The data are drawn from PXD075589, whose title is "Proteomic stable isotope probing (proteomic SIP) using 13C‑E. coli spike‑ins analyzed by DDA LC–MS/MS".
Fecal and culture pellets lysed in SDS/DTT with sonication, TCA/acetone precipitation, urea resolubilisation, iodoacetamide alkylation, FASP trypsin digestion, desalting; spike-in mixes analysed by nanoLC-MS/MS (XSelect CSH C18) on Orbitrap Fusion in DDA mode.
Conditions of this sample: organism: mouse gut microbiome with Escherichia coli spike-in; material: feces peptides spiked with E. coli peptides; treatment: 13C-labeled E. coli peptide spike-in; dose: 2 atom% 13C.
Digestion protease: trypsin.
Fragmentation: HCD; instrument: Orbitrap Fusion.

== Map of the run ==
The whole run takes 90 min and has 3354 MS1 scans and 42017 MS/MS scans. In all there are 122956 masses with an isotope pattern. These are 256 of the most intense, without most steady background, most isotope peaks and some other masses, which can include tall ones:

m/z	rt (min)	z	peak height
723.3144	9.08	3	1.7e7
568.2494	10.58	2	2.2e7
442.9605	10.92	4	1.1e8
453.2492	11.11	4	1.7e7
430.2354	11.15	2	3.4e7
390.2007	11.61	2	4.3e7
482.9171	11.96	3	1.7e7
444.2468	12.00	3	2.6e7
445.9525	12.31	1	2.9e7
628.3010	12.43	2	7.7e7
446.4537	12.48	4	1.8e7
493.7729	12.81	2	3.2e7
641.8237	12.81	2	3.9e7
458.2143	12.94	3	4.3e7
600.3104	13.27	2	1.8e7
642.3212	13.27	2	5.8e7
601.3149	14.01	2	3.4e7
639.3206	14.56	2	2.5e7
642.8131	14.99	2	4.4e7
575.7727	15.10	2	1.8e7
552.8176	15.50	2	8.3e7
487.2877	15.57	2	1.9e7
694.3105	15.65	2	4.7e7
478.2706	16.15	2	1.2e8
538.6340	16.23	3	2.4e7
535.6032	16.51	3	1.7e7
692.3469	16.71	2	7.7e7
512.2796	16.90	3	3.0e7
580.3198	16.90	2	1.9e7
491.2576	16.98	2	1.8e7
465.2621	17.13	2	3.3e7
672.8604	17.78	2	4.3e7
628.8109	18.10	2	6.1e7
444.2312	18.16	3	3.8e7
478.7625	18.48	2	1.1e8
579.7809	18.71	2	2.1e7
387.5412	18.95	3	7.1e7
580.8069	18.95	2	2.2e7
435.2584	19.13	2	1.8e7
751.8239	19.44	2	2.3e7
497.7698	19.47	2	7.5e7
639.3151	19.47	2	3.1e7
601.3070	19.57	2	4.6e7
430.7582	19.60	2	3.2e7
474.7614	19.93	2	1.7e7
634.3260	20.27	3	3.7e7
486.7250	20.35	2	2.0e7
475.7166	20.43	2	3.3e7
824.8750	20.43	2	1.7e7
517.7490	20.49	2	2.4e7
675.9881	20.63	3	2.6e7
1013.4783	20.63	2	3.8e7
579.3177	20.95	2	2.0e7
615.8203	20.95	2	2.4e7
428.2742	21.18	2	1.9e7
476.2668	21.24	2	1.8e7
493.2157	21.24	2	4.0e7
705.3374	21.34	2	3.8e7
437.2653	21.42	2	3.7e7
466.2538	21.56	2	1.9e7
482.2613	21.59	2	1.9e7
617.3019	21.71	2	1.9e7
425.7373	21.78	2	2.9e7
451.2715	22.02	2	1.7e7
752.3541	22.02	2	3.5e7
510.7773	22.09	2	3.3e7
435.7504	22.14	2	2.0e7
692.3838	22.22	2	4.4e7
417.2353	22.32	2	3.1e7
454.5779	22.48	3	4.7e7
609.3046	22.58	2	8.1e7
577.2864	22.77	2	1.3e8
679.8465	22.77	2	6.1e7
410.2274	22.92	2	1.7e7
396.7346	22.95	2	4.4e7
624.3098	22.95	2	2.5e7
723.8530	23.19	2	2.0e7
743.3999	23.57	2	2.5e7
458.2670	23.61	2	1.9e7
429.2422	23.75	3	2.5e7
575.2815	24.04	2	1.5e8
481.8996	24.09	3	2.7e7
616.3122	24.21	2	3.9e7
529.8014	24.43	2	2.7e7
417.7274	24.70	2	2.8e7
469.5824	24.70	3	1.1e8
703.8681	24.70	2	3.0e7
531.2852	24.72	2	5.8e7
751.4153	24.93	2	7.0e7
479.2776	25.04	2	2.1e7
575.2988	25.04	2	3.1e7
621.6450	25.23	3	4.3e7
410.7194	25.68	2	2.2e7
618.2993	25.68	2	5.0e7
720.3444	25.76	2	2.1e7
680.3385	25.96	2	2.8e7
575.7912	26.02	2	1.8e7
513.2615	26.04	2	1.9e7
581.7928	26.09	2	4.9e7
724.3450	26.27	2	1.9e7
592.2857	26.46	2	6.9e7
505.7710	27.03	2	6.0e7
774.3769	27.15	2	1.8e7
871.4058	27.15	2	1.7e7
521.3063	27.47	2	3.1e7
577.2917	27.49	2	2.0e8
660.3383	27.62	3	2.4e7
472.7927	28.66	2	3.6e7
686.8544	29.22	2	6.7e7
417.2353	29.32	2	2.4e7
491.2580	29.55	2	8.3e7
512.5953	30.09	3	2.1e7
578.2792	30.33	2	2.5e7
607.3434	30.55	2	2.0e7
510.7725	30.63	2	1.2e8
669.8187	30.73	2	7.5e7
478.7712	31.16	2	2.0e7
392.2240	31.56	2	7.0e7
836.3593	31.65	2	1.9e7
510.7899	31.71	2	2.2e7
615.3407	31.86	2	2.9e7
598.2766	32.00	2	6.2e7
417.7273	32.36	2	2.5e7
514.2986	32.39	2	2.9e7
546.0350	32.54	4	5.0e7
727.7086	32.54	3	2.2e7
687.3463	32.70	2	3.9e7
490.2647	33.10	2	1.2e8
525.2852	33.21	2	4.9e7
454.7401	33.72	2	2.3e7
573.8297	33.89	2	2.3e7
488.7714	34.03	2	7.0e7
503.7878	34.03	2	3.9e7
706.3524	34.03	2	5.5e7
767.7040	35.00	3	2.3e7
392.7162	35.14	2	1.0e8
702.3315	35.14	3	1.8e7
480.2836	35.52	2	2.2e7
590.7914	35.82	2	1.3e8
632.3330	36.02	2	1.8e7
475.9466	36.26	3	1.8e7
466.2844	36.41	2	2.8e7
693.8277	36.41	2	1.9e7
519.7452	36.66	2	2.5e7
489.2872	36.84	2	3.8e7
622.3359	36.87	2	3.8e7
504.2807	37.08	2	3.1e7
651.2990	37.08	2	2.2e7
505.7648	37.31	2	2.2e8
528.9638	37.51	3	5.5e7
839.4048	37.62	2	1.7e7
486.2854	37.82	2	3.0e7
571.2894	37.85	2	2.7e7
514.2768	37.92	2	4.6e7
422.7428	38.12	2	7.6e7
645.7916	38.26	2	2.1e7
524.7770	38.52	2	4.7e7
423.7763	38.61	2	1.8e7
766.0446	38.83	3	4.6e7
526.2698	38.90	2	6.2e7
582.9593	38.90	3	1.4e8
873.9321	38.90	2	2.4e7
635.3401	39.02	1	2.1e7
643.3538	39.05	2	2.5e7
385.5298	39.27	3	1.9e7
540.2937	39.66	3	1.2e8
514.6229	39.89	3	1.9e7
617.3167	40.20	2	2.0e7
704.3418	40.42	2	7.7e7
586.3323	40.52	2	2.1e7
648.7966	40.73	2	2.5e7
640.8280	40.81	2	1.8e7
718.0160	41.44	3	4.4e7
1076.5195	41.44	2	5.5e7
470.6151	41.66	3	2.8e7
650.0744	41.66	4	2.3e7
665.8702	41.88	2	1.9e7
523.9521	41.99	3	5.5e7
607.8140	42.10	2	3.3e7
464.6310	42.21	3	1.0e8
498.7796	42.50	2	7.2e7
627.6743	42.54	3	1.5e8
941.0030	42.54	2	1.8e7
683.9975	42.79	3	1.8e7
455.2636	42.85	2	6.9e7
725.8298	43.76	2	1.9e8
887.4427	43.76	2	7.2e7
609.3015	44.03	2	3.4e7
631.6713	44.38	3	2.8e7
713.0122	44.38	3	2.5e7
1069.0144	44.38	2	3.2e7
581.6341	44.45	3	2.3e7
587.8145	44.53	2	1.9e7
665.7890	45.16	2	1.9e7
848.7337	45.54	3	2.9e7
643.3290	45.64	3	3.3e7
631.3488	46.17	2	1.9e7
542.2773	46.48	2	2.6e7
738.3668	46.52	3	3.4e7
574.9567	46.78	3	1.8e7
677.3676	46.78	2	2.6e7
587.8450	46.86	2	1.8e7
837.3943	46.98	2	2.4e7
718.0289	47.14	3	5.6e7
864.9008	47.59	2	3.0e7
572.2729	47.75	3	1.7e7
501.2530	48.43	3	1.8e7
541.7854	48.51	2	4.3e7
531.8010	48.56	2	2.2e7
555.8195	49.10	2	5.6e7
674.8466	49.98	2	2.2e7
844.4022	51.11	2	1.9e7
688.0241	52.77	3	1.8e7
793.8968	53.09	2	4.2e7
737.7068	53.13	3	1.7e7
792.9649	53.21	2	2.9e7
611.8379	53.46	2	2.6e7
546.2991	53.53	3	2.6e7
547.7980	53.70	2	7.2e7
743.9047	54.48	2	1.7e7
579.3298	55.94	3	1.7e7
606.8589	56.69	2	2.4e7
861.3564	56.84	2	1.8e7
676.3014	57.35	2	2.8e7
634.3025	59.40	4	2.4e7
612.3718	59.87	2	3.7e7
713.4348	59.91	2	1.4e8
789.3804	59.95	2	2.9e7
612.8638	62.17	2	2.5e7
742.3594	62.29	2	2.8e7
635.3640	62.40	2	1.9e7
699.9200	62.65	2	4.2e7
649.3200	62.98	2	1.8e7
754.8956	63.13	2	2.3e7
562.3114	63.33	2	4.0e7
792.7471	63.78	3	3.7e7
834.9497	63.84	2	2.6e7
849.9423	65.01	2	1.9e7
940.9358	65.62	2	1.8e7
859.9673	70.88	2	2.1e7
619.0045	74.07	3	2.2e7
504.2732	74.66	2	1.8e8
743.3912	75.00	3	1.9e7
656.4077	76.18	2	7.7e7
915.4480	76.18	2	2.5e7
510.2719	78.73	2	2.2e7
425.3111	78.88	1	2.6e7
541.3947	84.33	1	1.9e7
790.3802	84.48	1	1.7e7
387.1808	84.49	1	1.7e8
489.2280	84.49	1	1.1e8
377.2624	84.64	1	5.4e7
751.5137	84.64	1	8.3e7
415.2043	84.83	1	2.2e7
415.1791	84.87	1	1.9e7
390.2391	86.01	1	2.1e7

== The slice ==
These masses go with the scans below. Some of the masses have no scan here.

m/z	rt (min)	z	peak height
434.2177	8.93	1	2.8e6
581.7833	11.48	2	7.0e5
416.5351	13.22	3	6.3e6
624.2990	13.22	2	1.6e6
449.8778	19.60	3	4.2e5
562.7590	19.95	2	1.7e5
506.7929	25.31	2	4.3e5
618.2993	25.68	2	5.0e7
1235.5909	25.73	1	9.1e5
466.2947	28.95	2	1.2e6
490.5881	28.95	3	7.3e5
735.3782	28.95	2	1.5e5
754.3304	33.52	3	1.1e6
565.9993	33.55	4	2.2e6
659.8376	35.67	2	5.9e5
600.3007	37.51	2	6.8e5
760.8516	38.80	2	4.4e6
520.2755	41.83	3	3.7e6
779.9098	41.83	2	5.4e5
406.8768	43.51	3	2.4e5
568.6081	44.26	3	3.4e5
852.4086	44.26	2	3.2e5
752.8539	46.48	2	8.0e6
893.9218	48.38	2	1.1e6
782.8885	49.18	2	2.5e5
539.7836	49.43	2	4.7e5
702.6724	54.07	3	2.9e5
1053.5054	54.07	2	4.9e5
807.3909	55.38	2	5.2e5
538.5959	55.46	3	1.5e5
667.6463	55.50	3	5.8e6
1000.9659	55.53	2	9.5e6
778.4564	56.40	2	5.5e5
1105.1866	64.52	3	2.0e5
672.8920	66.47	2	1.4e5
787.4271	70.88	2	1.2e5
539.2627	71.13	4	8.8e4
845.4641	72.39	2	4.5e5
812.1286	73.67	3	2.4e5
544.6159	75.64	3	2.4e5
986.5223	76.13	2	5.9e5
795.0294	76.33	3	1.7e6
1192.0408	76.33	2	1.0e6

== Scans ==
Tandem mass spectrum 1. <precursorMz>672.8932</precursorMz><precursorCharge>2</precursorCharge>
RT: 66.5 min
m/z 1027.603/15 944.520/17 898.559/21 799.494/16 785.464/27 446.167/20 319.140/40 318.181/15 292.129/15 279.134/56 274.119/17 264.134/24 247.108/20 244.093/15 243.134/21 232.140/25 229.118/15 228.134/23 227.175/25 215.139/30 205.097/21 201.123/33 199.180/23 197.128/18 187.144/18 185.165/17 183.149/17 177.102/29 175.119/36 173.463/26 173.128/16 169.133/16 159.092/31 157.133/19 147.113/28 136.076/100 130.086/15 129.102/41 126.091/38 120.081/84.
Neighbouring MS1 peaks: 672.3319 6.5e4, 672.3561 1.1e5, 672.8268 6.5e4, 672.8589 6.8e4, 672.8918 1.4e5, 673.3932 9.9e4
Call: GFLEVETPVLIK - 90%
Ion assignments: 147.113 = y1, 799.494 = y7, 898.559 = y8, 1027.603 = y9, 205.097 = b2, 318.181 = b3, 129.102 = y1-18, 130.086 = y1-17, 177.102 = a2, 120.081 = imm(F)

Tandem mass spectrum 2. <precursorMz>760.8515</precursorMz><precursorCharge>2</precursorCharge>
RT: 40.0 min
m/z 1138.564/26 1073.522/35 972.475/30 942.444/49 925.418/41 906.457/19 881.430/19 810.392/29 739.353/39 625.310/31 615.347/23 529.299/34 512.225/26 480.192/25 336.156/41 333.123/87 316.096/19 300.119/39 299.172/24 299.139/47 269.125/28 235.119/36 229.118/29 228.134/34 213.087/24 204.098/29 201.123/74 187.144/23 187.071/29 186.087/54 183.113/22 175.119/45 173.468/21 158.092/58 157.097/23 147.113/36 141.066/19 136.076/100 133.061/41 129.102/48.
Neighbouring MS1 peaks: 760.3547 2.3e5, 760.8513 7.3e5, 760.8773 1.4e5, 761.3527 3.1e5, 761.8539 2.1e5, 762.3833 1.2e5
Call: NAM[Oxidation]FVPHYNLNAN - 99%
Ion assignments: 133.061 = y1, 204.098 = y2, 942.444 = y8, 186.087 = b2, 333.123 = b3, 480.192 = b4, 187.071 = y2-17, 925.418 = y8-17, 269.125 = b3-64, 316.096 = b3-17, 158.092 = a2, 299.172 = int LNA, 512.225 = int PHYN, 625.310 = int PHYNL, 739.353 = int PHYNLN, 136.076 = imm(Y)

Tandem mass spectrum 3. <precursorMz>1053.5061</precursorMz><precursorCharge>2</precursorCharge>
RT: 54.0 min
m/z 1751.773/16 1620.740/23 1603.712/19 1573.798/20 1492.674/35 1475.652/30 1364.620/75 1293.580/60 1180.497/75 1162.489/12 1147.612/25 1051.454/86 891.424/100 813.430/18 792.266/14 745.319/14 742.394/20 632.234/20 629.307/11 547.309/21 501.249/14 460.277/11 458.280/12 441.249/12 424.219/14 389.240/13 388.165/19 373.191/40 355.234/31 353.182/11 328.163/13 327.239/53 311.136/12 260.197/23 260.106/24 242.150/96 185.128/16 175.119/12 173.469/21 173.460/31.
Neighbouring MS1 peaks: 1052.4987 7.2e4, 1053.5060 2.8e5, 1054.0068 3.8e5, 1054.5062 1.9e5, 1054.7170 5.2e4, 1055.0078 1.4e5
Call: IAGLMQQALEC[Carbamidomethyl]PSC[Carbamidomethyl]SAEIK - 99%
Ion assignments: 260.197 = y2, 389.240 = y3, 460.277 = y4, 547.309 = y5, 891.424 = y8, 1051.454 = y9, 1180.497 = y10, 1293.580 = y11, 1364.620 = y12, 1492.674 = y13, 1620.740 = y14, 1751.773 = y15, 185.128 = b2, 242.150 = b3, 355.234 = b4, 742.394 = b7, 813.430 = b8, 1162.489 = y10-18, 1475.652 = y13-17, 1603.712 = y14-17, 327.239 = a4, 260.106 = int MQ, 328.163 = int QQA, 373.191 = int LMQ, 388.165 = int MQQ, 441.249 = int QQAL, 501.249 = int LMQQ, 632.234 = int PSC[Carbamidomethyl]SAE

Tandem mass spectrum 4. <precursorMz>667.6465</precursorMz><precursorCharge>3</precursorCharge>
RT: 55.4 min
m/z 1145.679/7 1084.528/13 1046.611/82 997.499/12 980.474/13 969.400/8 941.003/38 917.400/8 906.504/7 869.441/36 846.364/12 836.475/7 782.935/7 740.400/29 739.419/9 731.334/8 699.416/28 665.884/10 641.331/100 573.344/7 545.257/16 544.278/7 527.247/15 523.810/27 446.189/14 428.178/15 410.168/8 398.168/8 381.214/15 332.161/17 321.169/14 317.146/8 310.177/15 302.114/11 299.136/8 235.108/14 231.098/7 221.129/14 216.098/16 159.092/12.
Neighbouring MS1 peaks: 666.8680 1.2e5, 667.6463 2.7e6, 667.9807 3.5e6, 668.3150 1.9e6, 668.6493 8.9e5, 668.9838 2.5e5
Call: SGATEVWDASQEVPYAYK - 99%
Ion assignments: 310.177 = y2, 381.214 = y3, 544.278 = y4, 641.331 = y5, 321.169 = y5(2+), 740.400 = y6, 869.441 = y7, 997.499 = y8, 1084.528 = y9, 216.098 = b3, 317.146 = b4, 446.189 = b5, 545.257 = b6, 731.334 = b7, 846.364 = b8, 917.400 = b9, 980.474 = y8-17, 299.136 = b4-18, 428.178 = b5-18, 527.247 = b6-18, 231.098 = int TE, 235.108 = int YA, 302.114 = int WD, 332.161 = int PYA, 159.092 = imm(W)

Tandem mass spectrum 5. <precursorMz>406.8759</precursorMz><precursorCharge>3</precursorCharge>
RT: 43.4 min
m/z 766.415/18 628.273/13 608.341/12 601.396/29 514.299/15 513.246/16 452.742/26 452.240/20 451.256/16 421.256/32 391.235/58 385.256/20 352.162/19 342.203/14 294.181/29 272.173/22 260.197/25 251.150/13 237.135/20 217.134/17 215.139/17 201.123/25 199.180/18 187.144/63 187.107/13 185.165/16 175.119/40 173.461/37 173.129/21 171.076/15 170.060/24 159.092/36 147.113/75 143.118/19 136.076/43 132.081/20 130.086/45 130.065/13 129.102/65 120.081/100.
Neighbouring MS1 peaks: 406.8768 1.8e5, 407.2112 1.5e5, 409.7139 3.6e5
Call: TDVHFEVPFK - 99%
Ion assignments: 147.113 = y1, 294.181 = y2, 391.235 = y3, 766.415 = y6, 452.240 = y7(2+), 129.102 = y1-18, 130.086 = y1-17, 352.162 = int DVH, 513.246 = int VHFE, 120.081 = imm(F)

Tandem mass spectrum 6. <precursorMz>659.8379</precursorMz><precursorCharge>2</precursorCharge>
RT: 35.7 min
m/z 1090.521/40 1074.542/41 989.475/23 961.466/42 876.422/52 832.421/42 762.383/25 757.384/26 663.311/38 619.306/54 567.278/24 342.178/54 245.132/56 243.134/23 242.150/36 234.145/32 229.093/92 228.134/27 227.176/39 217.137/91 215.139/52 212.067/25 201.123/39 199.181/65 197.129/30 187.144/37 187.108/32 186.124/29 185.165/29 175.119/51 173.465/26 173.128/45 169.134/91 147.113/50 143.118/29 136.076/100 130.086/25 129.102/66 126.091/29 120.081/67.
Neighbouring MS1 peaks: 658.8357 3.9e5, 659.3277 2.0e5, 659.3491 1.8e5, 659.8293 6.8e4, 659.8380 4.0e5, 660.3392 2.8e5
Call: LMLQ[Deamidated]NVGNVDSK - 98%
Ion assignments: 147.113 = y1, 234.145 = y2, 619.306 = y6, 832.421 = y8, 961.466 = y9, 1074.542 = y10, 245.132 = b2, 757.384 = b7, 129.102 = y1-18, 130.086 = y1-17, 217.137 = a2

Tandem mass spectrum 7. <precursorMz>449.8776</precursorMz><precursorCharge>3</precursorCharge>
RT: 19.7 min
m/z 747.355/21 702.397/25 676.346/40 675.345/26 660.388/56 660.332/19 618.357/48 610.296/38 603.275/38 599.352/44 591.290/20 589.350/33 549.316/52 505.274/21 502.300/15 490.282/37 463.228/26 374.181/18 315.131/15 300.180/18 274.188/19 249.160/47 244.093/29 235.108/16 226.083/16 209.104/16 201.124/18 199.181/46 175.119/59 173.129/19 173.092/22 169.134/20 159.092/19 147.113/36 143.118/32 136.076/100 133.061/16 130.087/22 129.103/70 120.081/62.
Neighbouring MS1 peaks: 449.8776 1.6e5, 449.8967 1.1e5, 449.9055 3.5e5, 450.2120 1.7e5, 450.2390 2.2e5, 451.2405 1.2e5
Call: QNNPFHFSSNR - 90%
Ion assignments: 175.119 = y1, 463.228 = y4, 610.296 = y5, 747.355 = y6, 374.181 = y6(2+), 226.083 = b2-17, 120.081 = imm(F)

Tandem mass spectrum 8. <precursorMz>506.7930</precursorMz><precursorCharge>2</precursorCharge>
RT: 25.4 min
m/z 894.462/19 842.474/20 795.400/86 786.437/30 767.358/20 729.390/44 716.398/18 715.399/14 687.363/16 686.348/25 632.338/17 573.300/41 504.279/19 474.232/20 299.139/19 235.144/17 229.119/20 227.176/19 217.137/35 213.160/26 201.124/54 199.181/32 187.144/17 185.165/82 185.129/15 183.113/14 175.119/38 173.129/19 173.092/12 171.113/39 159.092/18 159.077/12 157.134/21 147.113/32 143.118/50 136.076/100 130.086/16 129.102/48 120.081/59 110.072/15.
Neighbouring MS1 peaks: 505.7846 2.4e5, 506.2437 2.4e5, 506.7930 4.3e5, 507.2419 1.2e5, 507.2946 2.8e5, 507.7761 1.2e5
Call: VALGVVSPDR - 99%
Ion assignments: 175.119 = y1, 474.232 = y4, 573.300 = y5, 729.390 = y7, 842.474 = y8, 171.113 = b2, 143.118 = a2

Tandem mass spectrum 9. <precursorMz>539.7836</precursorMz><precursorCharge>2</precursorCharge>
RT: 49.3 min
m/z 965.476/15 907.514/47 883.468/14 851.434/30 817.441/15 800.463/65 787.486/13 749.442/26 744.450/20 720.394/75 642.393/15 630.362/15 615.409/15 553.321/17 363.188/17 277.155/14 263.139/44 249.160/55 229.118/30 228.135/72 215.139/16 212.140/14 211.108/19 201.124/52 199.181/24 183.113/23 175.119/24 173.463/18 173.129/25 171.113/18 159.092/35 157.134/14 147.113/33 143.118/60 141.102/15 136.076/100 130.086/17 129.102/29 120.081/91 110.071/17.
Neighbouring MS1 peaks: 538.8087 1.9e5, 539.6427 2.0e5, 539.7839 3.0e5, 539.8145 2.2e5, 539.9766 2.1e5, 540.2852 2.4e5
Call: LNMPFISEK - 99%
Ion assignments: 147.113 = y1, 363.188 = y3, 720.394 = y6, 851.434 = y7, 965.476 = y8, 228.135 = b2, 129.102 = y1-18, 130.086 = y1-17, 211.108 = b2-17, 120.081 = imm(F)

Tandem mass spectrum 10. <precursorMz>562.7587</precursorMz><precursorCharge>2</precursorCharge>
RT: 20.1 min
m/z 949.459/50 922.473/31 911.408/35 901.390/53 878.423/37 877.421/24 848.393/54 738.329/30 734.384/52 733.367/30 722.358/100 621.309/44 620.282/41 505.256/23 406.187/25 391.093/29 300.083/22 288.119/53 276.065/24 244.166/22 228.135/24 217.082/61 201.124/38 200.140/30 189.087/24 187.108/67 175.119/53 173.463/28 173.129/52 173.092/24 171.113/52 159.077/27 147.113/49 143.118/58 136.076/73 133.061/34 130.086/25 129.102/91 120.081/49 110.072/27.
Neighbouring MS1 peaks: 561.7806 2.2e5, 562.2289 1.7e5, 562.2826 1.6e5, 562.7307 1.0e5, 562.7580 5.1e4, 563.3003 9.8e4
Call: DVEYIEDNK - 90%
Ion assignments: 147.113 = y1, 620.282 = b5, 129.102 = y1-18, 130.086 = y1-17, 187.108 = a2, 136.076 = imm(Y)
Apparently also in the isolation window: DC[Carbamidomethyl]DLDVAC[Carbamidomethyl]R (2+), giving 175.119 = y1, 276.065 = b2, 391.093 = b3, 406.187 = y3, 505.256 = y4, 733.367 = y6, 848.393 = y7

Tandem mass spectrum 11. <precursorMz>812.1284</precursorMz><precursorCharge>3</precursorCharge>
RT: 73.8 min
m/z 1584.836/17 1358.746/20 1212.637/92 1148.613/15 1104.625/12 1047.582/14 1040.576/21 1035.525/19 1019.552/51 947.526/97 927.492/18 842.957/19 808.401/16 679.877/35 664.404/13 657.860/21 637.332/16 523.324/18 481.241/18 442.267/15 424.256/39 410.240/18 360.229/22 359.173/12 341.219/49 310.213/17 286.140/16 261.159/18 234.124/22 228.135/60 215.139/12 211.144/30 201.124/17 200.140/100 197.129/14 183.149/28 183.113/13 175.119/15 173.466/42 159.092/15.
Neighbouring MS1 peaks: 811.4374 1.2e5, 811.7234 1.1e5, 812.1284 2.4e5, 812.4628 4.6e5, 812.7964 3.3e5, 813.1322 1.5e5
Call: NLITVPIVGTTIPHEVIGVYGGGK - 90%
Ion assignments: 261.159 = y3, 481.241 = y5, 637.332 = y7, 1212.637 = y12, 1584.836 = y16, 947.526 = y19(2+), 1047.582 = y21(2+), 228.135 = b2, 341.219 = b3, 442.267 = b4, 424.256 = b4-18, 523.324 = b5-18, 200.140 = a2, 183.113 = int TV-18, 183.149 = int PI-28, 197.129 = int VP, 201.124 = int TV, 211.144 = int PI, 215.139 = int IT, 310.213 = int VPI

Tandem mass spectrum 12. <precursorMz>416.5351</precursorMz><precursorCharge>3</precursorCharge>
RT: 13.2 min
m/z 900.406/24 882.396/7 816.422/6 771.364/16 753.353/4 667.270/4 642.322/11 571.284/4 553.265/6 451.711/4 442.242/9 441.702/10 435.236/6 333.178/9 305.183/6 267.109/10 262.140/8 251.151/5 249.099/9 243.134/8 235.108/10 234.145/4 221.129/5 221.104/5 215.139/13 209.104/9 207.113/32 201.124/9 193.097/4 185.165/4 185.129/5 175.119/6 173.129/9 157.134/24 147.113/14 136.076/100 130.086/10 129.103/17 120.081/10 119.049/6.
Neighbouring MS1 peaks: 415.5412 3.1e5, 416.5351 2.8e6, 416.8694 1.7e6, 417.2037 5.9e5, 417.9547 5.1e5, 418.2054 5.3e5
Call: YAIEEAEHASK - 99%
Ion assignments: 147.113 = y1, 234.145 = y2, 305.183 = y3, 442.242 = y4, 571.284 = y5, 642.322 = y6, 771.364 = y7, 900.406 = y8, 235.108 = b2, 129.103 = y1-18, 130.086 = y1-17, 753.353 = y7-18, 882.396 = y8-18, 441.702 = y8-18(2+), 207.113 = a2, 157.134 = int AI-28, 185.129 = int AI, 209.104 = int HA, 215.139 = int IE-28, 243.134 = int IE, 249.099 = int EH-18, 267.109 = int EH, 136.076 = imm(Y)

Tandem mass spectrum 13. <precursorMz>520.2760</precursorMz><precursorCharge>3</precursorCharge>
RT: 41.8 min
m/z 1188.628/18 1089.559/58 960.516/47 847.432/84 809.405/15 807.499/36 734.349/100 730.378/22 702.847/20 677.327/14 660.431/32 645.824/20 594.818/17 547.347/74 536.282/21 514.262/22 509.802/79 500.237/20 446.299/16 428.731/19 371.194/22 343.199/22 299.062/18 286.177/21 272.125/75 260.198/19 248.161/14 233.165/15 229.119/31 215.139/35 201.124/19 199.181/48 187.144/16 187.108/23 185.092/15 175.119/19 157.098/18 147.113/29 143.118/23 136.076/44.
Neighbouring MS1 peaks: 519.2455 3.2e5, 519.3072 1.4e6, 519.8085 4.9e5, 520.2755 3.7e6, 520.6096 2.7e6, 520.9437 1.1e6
Call: VGDVVEIIGYHETK - 99%
Ion assignments: 147.113 = y1, 248.161 = y2, 514.262 = y4, 677.327 = y5, 734.349 = y6, 847.432 = y7, 960.516 = y8, 1089.559 = y9, 1188.628 = y10, 594.818 = y10(2+), 730.378 = y13(2+), 157.098 = b2, 272.125 = b3, 371.194 = b4, 536.282 = y9-18(2+), 343.199 = a4, 201.124 = int VE-28, 229.119 = int VE, 136.076 = imm(Y)
Apparently also in the isolation window: QTFITSVIK (2+), giving 260.198 = y2, 446.299 = y4, 547.347 = y5, 660.431 = y6, 807.499 = y7

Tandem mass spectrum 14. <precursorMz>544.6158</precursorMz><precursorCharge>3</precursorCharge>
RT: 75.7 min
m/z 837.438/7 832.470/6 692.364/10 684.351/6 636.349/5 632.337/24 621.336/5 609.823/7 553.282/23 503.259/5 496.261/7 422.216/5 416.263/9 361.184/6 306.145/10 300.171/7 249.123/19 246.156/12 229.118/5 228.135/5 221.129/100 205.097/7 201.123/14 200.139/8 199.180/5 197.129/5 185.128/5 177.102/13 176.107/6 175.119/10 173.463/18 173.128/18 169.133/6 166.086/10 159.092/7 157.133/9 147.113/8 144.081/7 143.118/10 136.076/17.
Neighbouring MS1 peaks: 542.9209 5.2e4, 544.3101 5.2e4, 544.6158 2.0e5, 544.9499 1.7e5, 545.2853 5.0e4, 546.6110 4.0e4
Call: TFTGFLQHLGHNLF - 55%
Ion assignments: 166.086 = y1, 837.438 = y7, 692.364 = y12(2+), 249.123 = b2, 221.129 = a2, 306.145 = int FTG, 422.216 = int LGHN

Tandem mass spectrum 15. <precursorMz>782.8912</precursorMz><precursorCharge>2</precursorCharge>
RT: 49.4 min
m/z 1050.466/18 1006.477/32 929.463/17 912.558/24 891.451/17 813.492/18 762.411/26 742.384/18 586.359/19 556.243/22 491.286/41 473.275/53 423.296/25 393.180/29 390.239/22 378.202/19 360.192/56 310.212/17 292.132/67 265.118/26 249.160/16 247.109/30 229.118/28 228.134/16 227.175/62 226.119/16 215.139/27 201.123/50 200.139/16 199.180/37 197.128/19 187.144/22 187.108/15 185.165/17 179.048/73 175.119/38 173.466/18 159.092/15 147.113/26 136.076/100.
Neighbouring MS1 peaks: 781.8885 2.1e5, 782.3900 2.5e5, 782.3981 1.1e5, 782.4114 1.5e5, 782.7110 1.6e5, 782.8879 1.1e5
Call: DLAGTVDEPVYIDR as its M+2 isotope - 80%
Ion assignments: 175.119 = y1, 762.411 = y6, 891.451 = y7, 1006.477 = y8, 229.118 = b2, 201.123 = a2, 360.192 = int PVY, 473.275 = int PVYI, 136.076 = imm(Y)

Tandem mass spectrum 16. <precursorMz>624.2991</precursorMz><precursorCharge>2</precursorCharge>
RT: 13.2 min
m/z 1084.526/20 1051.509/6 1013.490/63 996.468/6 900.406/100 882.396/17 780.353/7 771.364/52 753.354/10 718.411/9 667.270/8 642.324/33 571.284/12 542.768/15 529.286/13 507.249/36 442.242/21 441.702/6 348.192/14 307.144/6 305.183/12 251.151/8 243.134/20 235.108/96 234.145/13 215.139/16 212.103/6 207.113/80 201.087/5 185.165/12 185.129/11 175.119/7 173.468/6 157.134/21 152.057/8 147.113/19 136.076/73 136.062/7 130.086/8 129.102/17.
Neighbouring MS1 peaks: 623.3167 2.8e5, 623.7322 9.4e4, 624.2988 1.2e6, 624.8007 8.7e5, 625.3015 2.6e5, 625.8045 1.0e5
Same neutral mass as scan 12, in a different charge state and at about the same time. The peaks in common include scan 12's y1, y2, y3, y4, y5, y6, y7 and y8.
Call: YAIEEAEHASK - 99%
Ion assignments: 147.113 = y1, 234.145 = y2, 305.183 = y3, 442.242 = y4, 571.284 = y5, 642.324 = y6, 771.364 = y7, 900.406 = y8, 1013.490 = y9, 507.249 = y9(2+), 1084.526 = y10, 542.768 = y10(2+), 235.108 = b2, 348.192 = b3, 129.102 = y1-18, 130.086 = y1-17, 753.354 = y7-18, 882.396 = y8-18, 441.702 = y8-18(2+), 996.468 = y9-17, 207.113 = a2, 157.134 = int AI-28, 185.129 = int AI, 201.087 = int EA, 215.139 = int IE-28, 243.134 = int IE, 136.076 = imm(Y)

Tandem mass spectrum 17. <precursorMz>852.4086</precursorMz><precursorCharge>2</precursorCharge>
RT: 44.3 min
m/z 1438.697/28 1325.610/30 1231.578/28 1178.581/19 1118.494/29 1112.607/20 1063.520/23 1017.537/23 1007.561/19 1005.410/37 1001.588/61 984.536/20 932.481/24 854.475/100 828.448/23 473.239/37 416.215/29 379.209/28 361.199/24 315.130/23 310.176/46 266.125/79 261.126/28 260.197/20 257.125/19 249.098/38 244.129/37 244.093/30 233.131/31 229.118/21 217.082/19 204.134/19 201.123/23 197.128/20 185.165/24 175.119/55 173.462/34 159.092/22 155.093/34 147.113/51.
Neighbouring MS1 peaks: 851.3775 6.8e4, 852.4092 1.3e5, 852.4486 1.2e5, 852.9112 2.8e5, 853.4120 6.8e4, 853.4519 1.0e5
Call: HQISTC[Carbamidomethyl]YDLLYYK - 99%
Ion assignments: 147.113 = y1, 310.176 = y2, 473.239 = y3, 1325.610 = y10, 1438.697 = y11, 266.125 = b2, 379.209 = b3, 1005.410 = b8, 1118.494 = b9, 1231.578 = b10, 249.098 = b2-17, 361.199 = b3-18

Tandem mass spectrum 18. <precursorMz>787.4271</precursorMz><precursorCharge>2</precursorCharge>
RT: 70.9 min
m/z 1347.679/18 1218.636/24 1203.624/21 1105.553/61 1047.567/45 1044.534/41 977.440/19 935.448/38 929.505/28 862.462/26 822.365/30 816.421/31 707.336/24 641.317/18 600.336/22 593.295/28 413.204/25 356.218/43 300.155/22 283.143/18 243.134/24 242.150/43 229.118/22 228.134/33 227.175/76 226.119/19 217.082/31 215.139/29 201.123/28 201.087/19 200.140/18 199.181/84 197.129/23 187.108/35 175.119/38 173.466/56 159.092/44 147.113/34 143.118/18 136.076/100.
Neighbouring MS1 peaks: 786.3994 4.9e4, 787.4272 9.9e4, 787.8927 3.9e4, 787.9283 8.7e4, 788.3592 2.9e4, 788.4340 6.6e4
Call: LLELGLLDNPDAYK - 99%
Ion assignments: 147.113 = y1, 593.295 = y5, 707.336 = y6, 822.365 = y7, 935.448 = y8, 1105.553 = y10, 1218.636 = y11, 1347.679 = y12, 227.175 = b2, 356.218 = b3, 199.181 = a2, 201.123 = int LD-28, 215.139 = int LE-28, 229.118 = int LD, 243.134 = int LE, 300.155 = int ELG, 136.076 = imm(Y)

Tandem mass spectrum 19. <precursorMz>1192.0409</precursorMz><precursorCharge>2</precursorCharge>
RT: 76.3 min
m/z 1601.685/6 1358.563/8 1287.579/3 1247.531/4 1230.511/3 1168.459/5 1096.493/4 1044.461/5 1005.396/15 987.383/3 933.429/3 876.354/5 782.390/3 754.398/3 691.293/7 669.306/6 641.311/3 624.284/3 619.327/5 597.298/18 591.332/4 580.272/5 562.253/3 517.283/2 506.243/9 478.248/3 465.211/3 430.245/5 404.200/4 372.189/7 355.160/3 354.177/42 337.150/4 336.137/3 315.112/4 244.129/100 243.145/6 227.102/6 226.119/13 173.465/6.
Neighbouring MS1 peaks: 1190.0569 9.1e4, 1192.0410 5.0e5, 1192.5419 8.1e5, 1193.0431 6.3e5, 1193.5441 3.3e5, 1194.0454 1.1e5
Call: GIFGMIYPGC[Carbamidomethyl]PSTFEEPQQPQ - 90%
Ion assignments: 244.129 = y2, 372.189 = y3, 597.298 = y5, 1287.579 = y11, 1601.685 = y14, 506.243 = b5, 619.327 = b6, 782.390 = b7, 1096.493 = b10, 226.119 = y2-18, 227.102 = y2-17, 354.177 = y3-18, 355.160 = y3-17, 580.272 = y5-17, 478.248 = a5, 591.332 = a6, 754.398 = a7, 315.112 = int PGC[Carbamidomethyl], 336.137 = int FGM, 562.253 = int PSTFE, 691.293 = int PSTFEE

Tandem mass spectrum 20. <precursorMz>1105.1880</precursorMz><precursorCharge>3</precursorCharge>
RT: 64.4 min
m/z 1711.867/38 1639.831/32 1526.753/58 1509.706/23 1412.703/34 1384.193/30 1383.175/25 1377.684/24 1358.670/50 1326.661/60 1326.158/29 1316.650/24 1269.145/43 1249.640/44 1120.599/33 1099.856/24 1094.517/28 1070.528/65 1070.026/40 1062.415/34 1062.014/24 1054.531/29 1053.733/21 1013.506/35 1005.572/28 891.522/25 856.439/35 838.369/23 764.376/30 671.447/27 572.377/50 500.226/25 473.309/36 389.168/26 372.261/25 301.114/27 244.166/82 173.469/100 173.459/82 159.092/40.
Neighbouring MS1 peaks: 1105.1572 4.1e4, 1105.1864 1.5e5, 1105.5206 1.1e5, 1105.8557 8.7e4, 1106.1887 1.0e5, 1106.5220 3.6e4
Call: VSDSC[Carbamidomethyl]NNGN[Deamidated]LINWQALNYEDNGYVVTKPK - 50%; else VSDSC[Carbamidomethyl]NN[Deamidated]GNLINWQALNYEDNGYVVTKPK - 35%
The doubt is over which residue is modified.
Ion assignments, taking the likeliest candidate: 244.166 = y2, 372.261 = y3, 473.309 = y4, 572.377 = y5, 671.447 = y6, 891.522 = y8, 1005.572 = y9, 1120.599 = y10, 1249.640 = y11, 1412.703 = y12, 1526.753 = y13, 1639.831 = y14, 1070.026 = y18(2+), 1269.145 = y22(2+), 1326.158 = y23(2+), 1383.175 = y24(2+), 389.168 = b4, 1062.415 = b10, 500.226 = int NWQA, 159.092 = imm(W), 1070.528 = y18(2+) 13C, 1326.661 = y23(2+) 13C

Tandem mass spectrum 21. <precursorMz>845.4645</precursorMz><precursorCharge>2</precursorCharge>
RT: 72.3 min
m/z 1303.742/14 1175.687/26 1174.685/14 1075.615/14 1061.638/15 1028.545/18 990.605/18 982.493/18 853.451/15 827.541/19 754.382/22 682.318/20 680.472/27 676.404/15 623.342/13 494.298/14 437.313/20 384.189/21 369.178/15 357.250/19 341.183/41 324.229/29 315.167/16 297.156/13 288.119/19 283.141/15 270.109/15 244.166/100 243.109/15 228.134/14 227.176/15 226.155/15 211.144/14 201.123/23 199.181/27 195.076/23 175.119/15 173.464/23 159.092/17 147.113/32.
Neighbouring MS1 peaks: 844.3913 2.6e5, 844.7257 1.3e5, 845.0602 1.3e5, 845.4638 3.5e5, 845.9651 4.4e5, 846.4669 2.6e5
Call: ETGVQNAYFPLLIPK - 99%
Ion assignments: 147.113 = y1, 244.166 = y2, 357.250 = y3, 680.472 = y6, 827.541 = y7, 990.605 = y8, 1061.638 = y9, 1175.687 = y10, 1303.742 = y11, 288.119 = b3, 226.155 = y2-18, 270.109 = b3-18, 369.178 = b4-18, 682.318 = b7-18, 199.181 = int LL-28, 211.144 = int PL, 227.176 = int LL, 228.134 = int VQ, 243.109 = int QN, 324.229 = int PLL, 437.313 = int PLLI

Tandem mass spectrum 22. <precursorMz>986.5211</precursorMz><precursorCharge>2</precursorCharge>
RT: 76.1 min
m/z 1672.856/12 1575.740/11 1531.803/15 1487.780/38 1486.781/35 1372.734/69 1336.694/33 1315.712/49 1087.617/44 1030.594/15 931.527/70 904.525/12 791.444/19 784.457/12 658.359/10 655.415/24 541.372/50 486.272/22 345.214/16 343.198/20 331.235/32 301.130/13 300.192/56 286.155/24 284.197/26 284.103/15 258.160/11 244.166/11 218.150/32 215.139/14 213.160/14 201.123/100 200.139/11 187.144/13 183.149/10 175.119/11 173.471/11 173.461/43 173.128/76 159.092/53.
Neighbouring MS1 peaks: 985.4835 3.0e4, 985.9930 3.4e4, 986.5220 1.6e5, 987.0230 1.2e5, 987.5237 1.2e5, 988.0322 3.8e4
Call: unknown

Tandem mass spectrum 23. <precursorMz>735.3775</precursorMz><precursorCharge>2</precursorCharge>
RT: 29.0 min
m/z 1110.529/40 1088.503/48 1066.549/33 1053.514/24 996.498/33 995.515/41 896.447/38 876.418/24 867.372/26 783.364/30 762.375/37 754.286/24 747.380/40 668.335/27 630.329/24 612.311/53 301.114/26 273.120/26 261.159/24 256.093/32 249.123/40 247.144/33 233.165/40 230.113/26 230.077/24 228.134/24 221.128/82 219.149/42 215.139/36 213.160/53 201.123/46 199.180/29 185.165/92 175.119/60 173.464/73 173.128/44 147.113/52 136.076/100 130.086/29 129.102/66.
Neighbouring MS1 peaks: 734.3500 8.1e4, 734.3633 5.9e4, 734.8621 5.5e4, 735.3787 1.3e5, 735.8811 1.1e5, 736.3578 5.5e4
Call: FVIGGPHGDSGLTGR - 90%
Ion assignments: 175.119 = y1, 762.375 = y8, 1053.514 = y11, 1110.529 = y12, 612.311 = y13(2+), 247.144 = b2, 219.149 = a2, 228.134 = int IGG

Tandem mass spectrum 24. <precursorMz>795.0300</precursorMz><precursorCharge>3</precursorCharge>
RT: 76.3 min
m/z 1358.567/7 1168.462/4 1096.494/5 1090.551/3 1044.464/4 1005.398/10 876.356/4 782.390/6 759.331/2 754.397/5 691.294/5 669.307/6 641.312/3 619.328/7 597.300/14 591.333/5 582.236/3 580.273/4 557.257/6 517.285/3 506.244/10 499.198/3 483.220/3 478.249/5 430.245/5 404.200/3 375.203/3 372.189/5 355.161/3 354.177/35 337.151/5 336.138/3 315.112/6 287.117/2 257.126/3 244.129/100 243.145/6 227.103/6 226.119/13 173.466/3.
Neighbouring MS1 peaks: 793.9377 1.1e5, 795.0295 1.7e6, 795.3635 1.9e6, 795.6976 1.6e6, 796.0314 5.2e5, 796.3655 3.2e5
The same neutral mass as scan 19, in a different charge state and at about the same time. Shared peaks include that scan's b5, b6, b7, b10, y2, y3 and y5.
Call: GIFGMIYPGC[Carbamidomethyl]PSTFEEPQQPQ - 90%
Ion assignments: 244.129 = y2, 372.189 = y3, 597.300 = y5, 375.203 = b4, 506.244 = b5, 619.328 = b6, 782.390 = b7, 1096.494 = b10, 226.119 = y2-18, 227.103 = y2-17, 354.177 = y3-18, 355.161 = y3-17, 483.220 = y4-17, 580.273 = y5-17, 478.249 = a5, 591.333 = a6, 754.397 = a7, 257.126 = int QQ, 315.112 = int PGC[Carbamidomethyl], 336.138 = int FGM, 499.198 = int PGC[Carbamidomethyl]PS, 691.294 = int PSTFEE

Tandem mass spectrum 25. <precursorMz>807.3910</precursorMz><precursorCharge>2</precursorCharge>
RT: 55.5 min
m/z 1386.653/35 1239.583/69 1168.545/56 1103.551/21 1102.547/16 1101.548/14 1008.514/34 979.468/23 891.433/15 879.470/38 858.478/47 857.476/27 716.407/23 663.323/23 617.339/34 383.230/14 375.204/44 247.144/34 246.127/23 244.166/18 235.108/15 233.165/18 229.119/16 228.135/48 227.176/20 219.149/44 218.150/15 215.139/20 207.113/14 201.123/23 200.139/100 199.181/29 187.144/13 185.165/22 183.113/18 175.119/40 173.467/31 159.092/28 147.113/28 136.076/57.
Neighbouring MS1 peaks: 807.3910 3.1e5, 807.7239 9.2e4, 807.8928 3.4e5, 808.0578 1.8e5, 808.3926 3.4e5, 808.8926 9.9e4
Call: NLFAC[Carbamidomethyl]EYVTNNLR - 99%
Ion assignments: 175.119 = y1, 617.339 = y5, 716.407 = y6, 879.470 = y7, 1008.514 = y8, 1168.545 = y9, 1239.583 = y10, 1386.653 = y11, 228.135 = b2, 375.204 = b3, 200.139 = a2, 183.113 = int VT-18, 201.123 = int VT, 136.076 = imm(Y)

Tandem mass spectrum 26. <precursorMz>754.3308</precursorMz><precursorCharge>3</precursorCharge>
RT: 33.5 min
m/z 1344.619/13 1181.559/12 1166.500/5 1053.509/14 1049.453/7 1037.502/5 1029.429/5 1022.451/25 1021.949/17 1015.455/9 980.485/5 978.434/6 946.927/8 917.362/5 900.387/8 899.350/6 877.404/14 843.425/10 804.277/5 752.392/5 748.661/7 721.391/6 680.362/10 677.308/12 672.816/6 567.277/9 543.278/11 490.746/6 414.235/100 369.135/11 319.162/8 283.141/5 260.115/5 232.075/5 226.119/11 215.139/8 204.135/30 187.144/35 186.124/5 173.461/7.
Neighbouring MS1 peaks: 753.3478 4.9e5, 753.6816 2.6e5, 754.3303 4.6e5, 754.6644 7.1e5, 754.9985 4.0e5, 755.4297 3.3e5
Call: AC[Carbamidomethyl]HSTC[Carbamidomethyl]SIYGSGHYITFDGK - 99%
Ion assignments: 204.135 = y2, 319.162 = y3, 567.277 = y5, 680.362 = y6, 843.425 = y7, 980.485 = y8, 490.746 = y8(2+), 1037.502 = y9, 1181.559 = y11, 1344.619 = y12, 672.816 = y12(2+), 946.927 = y17(2+), 1015.455 = y18(2+), 677.308 = y18(3+), 232.075 = b2, 369.135 = b3, 804.277 = b7, 917.362 = b8, 1029.429 = b18(2+), 186.124 = y2-18, 899.350 = b8-18, 748.661 = p-17(3+)

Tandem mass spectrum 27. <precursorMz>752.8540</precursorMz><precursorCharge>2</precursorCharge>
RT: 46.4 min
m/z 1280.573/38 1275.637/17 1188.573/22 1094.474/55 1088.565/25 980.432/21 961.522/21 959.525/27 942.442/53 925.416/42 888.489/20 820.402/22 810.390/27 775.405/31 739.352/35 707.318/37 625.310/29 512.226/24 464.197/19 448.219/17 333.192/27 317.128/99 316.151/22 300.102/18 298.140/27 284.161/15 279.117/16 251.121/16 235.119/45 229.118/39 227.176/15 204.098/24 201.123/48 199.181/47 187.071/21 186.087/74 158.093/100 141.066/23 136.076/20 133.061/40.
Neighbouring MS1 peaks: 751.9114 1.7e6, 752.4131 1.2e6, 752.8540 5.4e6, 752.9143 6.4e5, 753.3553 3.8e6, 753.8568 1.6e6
Relative to scan 2, this peptide measures about 15.99 Da lighter. The peaks in common include scan 2's b2, y1, y2 and y8. Shifted by that mass: that scan's b3 to 317.128, b4 to 464.197.
Call: NAMFVPHYNLNAN - 99%
Ion assignments: 133.061 = y1, 204.098 = y2, 942.442 = y8, 1188.573 = y10, 186.087 = b2, 317.128 = b3, 464.197 = b4, 187.071 = y2-17, 925.416 = y8-17, 300.102 = b3-17, 158.093 = a2, 235.119 = int PH, 251.121 = int MF-28, 279.117 = int MF, 512.226 = int PHYN, 625.310 = int PHYNL, 739.352 = int PHYNLN, 136.076 = imm(Y)

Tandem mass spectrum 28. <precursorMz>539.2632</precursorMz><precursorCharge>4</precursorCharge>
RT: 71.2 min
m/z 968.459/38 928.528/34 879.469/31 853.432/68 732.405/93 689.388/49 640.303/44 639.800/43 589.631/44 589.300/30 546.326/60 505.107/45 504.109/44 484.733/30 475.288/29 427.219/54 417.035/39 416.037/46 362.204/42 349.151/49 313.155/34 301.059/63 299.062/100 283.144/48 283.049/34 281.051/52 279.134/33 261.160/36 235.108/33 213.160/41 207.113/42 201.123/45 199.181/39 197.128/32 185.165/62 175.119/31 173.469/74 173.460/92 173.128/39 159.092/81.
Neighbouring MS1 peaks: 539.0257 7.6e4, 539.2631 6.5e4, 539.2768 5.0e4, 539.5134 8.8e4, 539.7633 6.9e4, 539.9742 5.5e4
Call: YANVLDSLFYDPTHSFHK - 90%
Ion assignments: 853.432 = y7, 427.219 = y7(2+), 968.459 = y8, 484.733 = y8(2+), 639.800 = y10(2+), 235.108 = b2, 349.151 = b3, 207.113 = a2, 640.303 = y10(2+) 13C
Apparently also in the isolation window: IVLAYEPVWAIGTGK (3+), giving 213.160 = b2, 362.204 = y4, 475.288 = y5, 546.326 = y6, 689.388 = b6, 732.405 = y7, 928.528 = y9

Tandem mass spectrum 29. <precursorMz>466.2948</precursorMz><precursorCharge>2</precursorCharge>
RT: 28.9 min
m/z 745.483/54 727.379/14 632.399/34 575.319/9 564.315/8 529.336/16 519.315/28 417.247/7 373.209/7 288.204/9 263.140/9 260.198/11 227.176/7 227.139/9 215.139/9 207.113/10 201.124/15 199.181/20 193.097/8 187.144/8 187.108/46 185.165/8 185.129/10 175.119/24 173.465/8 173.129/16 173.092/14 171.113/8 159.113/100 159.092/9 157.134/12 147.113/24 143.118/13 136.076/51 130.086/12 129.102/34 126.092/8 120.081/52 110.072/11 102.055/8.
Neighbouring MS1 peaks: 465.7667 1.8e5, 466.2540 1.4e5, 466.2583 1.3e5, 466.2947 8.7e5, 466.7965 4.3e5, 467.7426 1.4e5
Call: SVILTSAIK - 99%
Ion assignments: 147.113 = y1, 260.198 = y2, 519.315 = y5, 632.399 = y6, 745.483 = y7, 187.108 = b2, 129.102 = y1-18, 130.086 = y1-17, 201.124 = y4-17(2+), 159.113 = a2, 157.134 = int AI-28, 185.129 = int AI, 187.144 = int LT-28, 199.181 = int IL-28, 215.139 = int LT, 227.176 = int IL, 373.209 = int LTSA

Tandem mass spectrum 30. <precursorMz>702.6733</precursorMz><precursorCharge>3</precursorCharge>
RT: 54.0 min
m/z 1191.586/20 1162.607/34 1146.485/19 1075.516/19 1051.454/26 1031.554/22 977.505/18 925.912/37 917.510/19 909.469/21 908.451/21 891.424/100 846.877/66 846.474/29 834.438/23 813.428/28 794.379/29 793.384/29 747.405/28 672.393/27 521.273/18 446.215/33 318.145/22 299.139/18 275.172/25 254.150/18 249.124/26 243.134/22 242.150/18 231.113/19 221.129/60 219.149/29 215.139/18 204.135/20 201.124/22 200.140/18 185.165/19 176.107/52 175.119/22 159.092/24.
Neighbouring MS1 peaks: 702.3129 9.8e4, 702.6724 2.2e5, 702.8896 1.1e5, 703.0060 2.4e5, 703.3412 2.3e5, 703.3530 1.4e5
Same neutral mass as scan 3, at another charge and at about the same time. Shared peaks include that scan's b3, b8, y8 and y9.
Call: IAGLMQQALEC[Carbamidomethyl]PSC[Carbamidomethyl]SAEIK - 90%
Ion assignments: 794.379 = y7, 891.424 = y8, 446.215 = y8(2+), 1051.454 = y9, 242.150 = b3, 813.428 = b8

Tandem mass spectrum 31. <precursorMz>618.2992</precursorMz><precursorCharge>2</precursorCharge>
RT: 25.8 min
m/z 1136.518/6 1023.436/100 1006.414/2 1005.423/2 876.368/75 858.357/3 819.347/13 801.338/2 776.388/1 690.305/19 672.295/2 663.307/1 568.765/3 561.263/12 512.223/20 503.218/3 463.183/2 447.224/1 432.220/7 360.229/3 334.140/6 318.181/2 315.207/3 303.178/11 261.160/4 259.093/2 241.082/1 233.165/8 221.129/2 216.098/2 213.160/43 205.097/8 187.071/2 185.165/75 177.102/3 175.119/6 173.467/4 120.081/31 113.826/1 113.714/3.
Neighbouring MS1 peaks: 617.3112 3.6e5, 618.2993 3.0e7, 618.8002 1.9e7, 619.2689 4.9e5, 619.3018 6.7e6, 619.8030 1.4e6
Call: VLFGEEEEQR - 99%
Ion assignments: 175.119 = y1, 303.178 = y2, 432.220 = y3, 561.263 = y4, 690.305 = y5, 819.347 = y6, 876.368 = y7, 1023.436 = y8, 512.223 = y8(2+), 1136.518 = y9, 568.765 = y9(2+), 213.160 = b2, 360.229 = b3, 672.295 = y5-18, 801.338 = y6-18, 858.357 = y7-18, 1005.423 = y8-18, 1006.414 = y8-17, 503.218 = y8-18(2+), 185.165 = a2, 177.102 = int FG-28, 187.071 = int GE, 205.097 = int FG, 233.165 = int LF-28, 241.082 = int EE-18, 259.093 = int EE, 261.160 = int LF, 318.181 = int LFG, 334.140 = int FGE, 447.224 = int LFGE, 463.183 = int FGEE, 120.081 = imm(F)

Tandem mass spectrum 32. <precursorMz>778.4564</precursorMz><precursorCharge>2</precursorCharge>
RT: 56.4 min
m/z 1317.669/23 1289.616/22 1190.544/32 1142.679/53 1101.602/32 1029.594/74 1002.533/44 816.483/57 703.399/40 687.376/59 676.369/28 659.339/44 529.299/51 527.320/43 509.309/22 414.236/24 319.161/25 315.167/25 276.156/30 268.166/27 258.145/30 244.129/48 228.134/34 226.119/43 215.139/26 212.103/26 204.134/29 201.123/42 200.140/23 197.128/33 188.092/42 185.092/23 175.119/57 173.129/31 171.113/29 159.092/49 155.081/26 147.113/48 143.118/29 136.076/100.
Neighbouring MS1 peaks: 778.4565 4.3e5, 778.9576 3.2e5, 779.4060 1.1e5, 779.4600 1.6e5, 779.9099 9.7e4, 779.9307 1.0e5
Call: GIATAIKNLLDGLEK - 75%
Ion assignments: 147.113 = y1, 276.156 = y2, 1029.594 = y9, 1142.679 = y10, 171.113 = b2, 414.236 = b5, 527.320 = b6, 258.145 = y2-18, 509.309 = b6-18, 143.118 = a2, 226.119 = int ATA-18, 244.129 = int ATA

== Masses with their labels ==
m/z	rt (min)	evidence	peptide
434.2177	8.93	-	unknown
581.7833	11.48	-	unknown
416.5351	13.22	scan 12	YAIEEAEHASK
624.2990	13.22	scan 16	YAIEEAEHASK
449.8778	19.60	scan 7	QNNPFHFSSNR
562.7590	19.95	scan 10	DVEYIEDNK
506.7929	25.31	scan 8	VALGVVSPDR
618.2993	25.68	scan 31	VLFGEEEEQR
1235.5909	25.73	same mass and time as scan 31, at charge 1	VLFGEEEEQR
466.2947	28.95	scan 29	SVILTSAIK
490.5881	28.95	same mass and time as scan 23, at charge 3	FVIGGPHGDSGLTGR
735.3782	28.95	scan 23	FVIGGPHGDSGLTGR
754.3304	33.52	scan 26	AC[Carbamidomethyl]HSTC[Carbamidomethyl]SIYGSGHYITFDGK
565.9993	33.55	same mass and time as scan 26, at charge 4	AC[Carbamidomethyl]HSTC[Carbamidomethyl]SIYGSGHYITFDGK
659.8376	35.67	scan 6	LMLQ[Deamidated]NVGNVDSK
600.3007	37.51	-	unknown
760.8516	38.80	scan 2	NAM[Oxidation]FVPHYNLNAN
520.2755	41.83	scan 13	VGDVVEIIGYHETK
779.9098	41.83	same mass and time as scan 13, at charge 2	VGDVVEIIGYHETK
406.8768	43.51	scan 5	TDVHFEVPFK
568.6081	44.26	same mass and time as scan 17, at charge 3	HQISTC[Carbamidomethyl]YDLLYYK
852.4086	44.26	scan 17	HQISTC[Carbamidomethyl]YDLLYYK
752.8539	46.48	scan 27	NAMFVPHYNLNAN
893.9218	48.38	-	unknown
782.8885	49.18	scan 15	DLAGTVDEPVYIDR as its M+2 isotope (uncertain)
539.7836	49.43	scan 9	LNMPFISEK
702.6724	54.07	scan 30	IAGLMQQALEC[Carbamidomethyl]PSC[Carbamidomethyl]SAEIK
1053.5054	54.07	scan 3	IAGLMQQALEC[Carbamidomethyl]PSC[Carbamidomethyl]SAEIK
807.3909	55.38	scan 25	NLFAC[Carbamidomethyl]EYVTNNLR
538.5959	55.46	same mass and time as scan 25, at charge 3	NLFAC[Carbamidomethyl]EYVTNNLR
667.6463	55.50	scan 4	SGATEVWDASQEVPYAYK
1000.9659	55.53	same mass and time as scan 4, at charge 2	SGATEVWDASQEVPYAYK
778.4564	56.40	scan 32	GIATAIKNLLDGLEK (uncertain)
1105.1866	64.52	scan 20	VSDSC[Carbamidomethyl]NNGN[Deamidated]LINWQALNYEDNGYVVTKPK (site uncertain)
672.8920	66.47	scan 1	GFLEVETPVLIK
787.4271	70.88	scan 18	LLELGLLDNPDAYK
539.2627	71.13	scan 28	YANVLDSLFYDPTHSFHK
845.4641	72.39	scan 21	ETGVQNAYFPLLIPK
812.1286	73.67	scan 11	NLITVPIVGTTIPHEVIGVYGGGK
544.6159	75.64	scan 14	TFTGFLQHLGHNLF (uncertain)
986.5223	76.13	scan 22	unknown
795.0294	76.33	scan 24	GIFGMIYPGC[Carbamidomethyl]PSTFEEPQQPQ
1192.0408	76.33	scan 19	GIFGMIYPGC[Carbamidomethyl]PSTFEEPQQPQ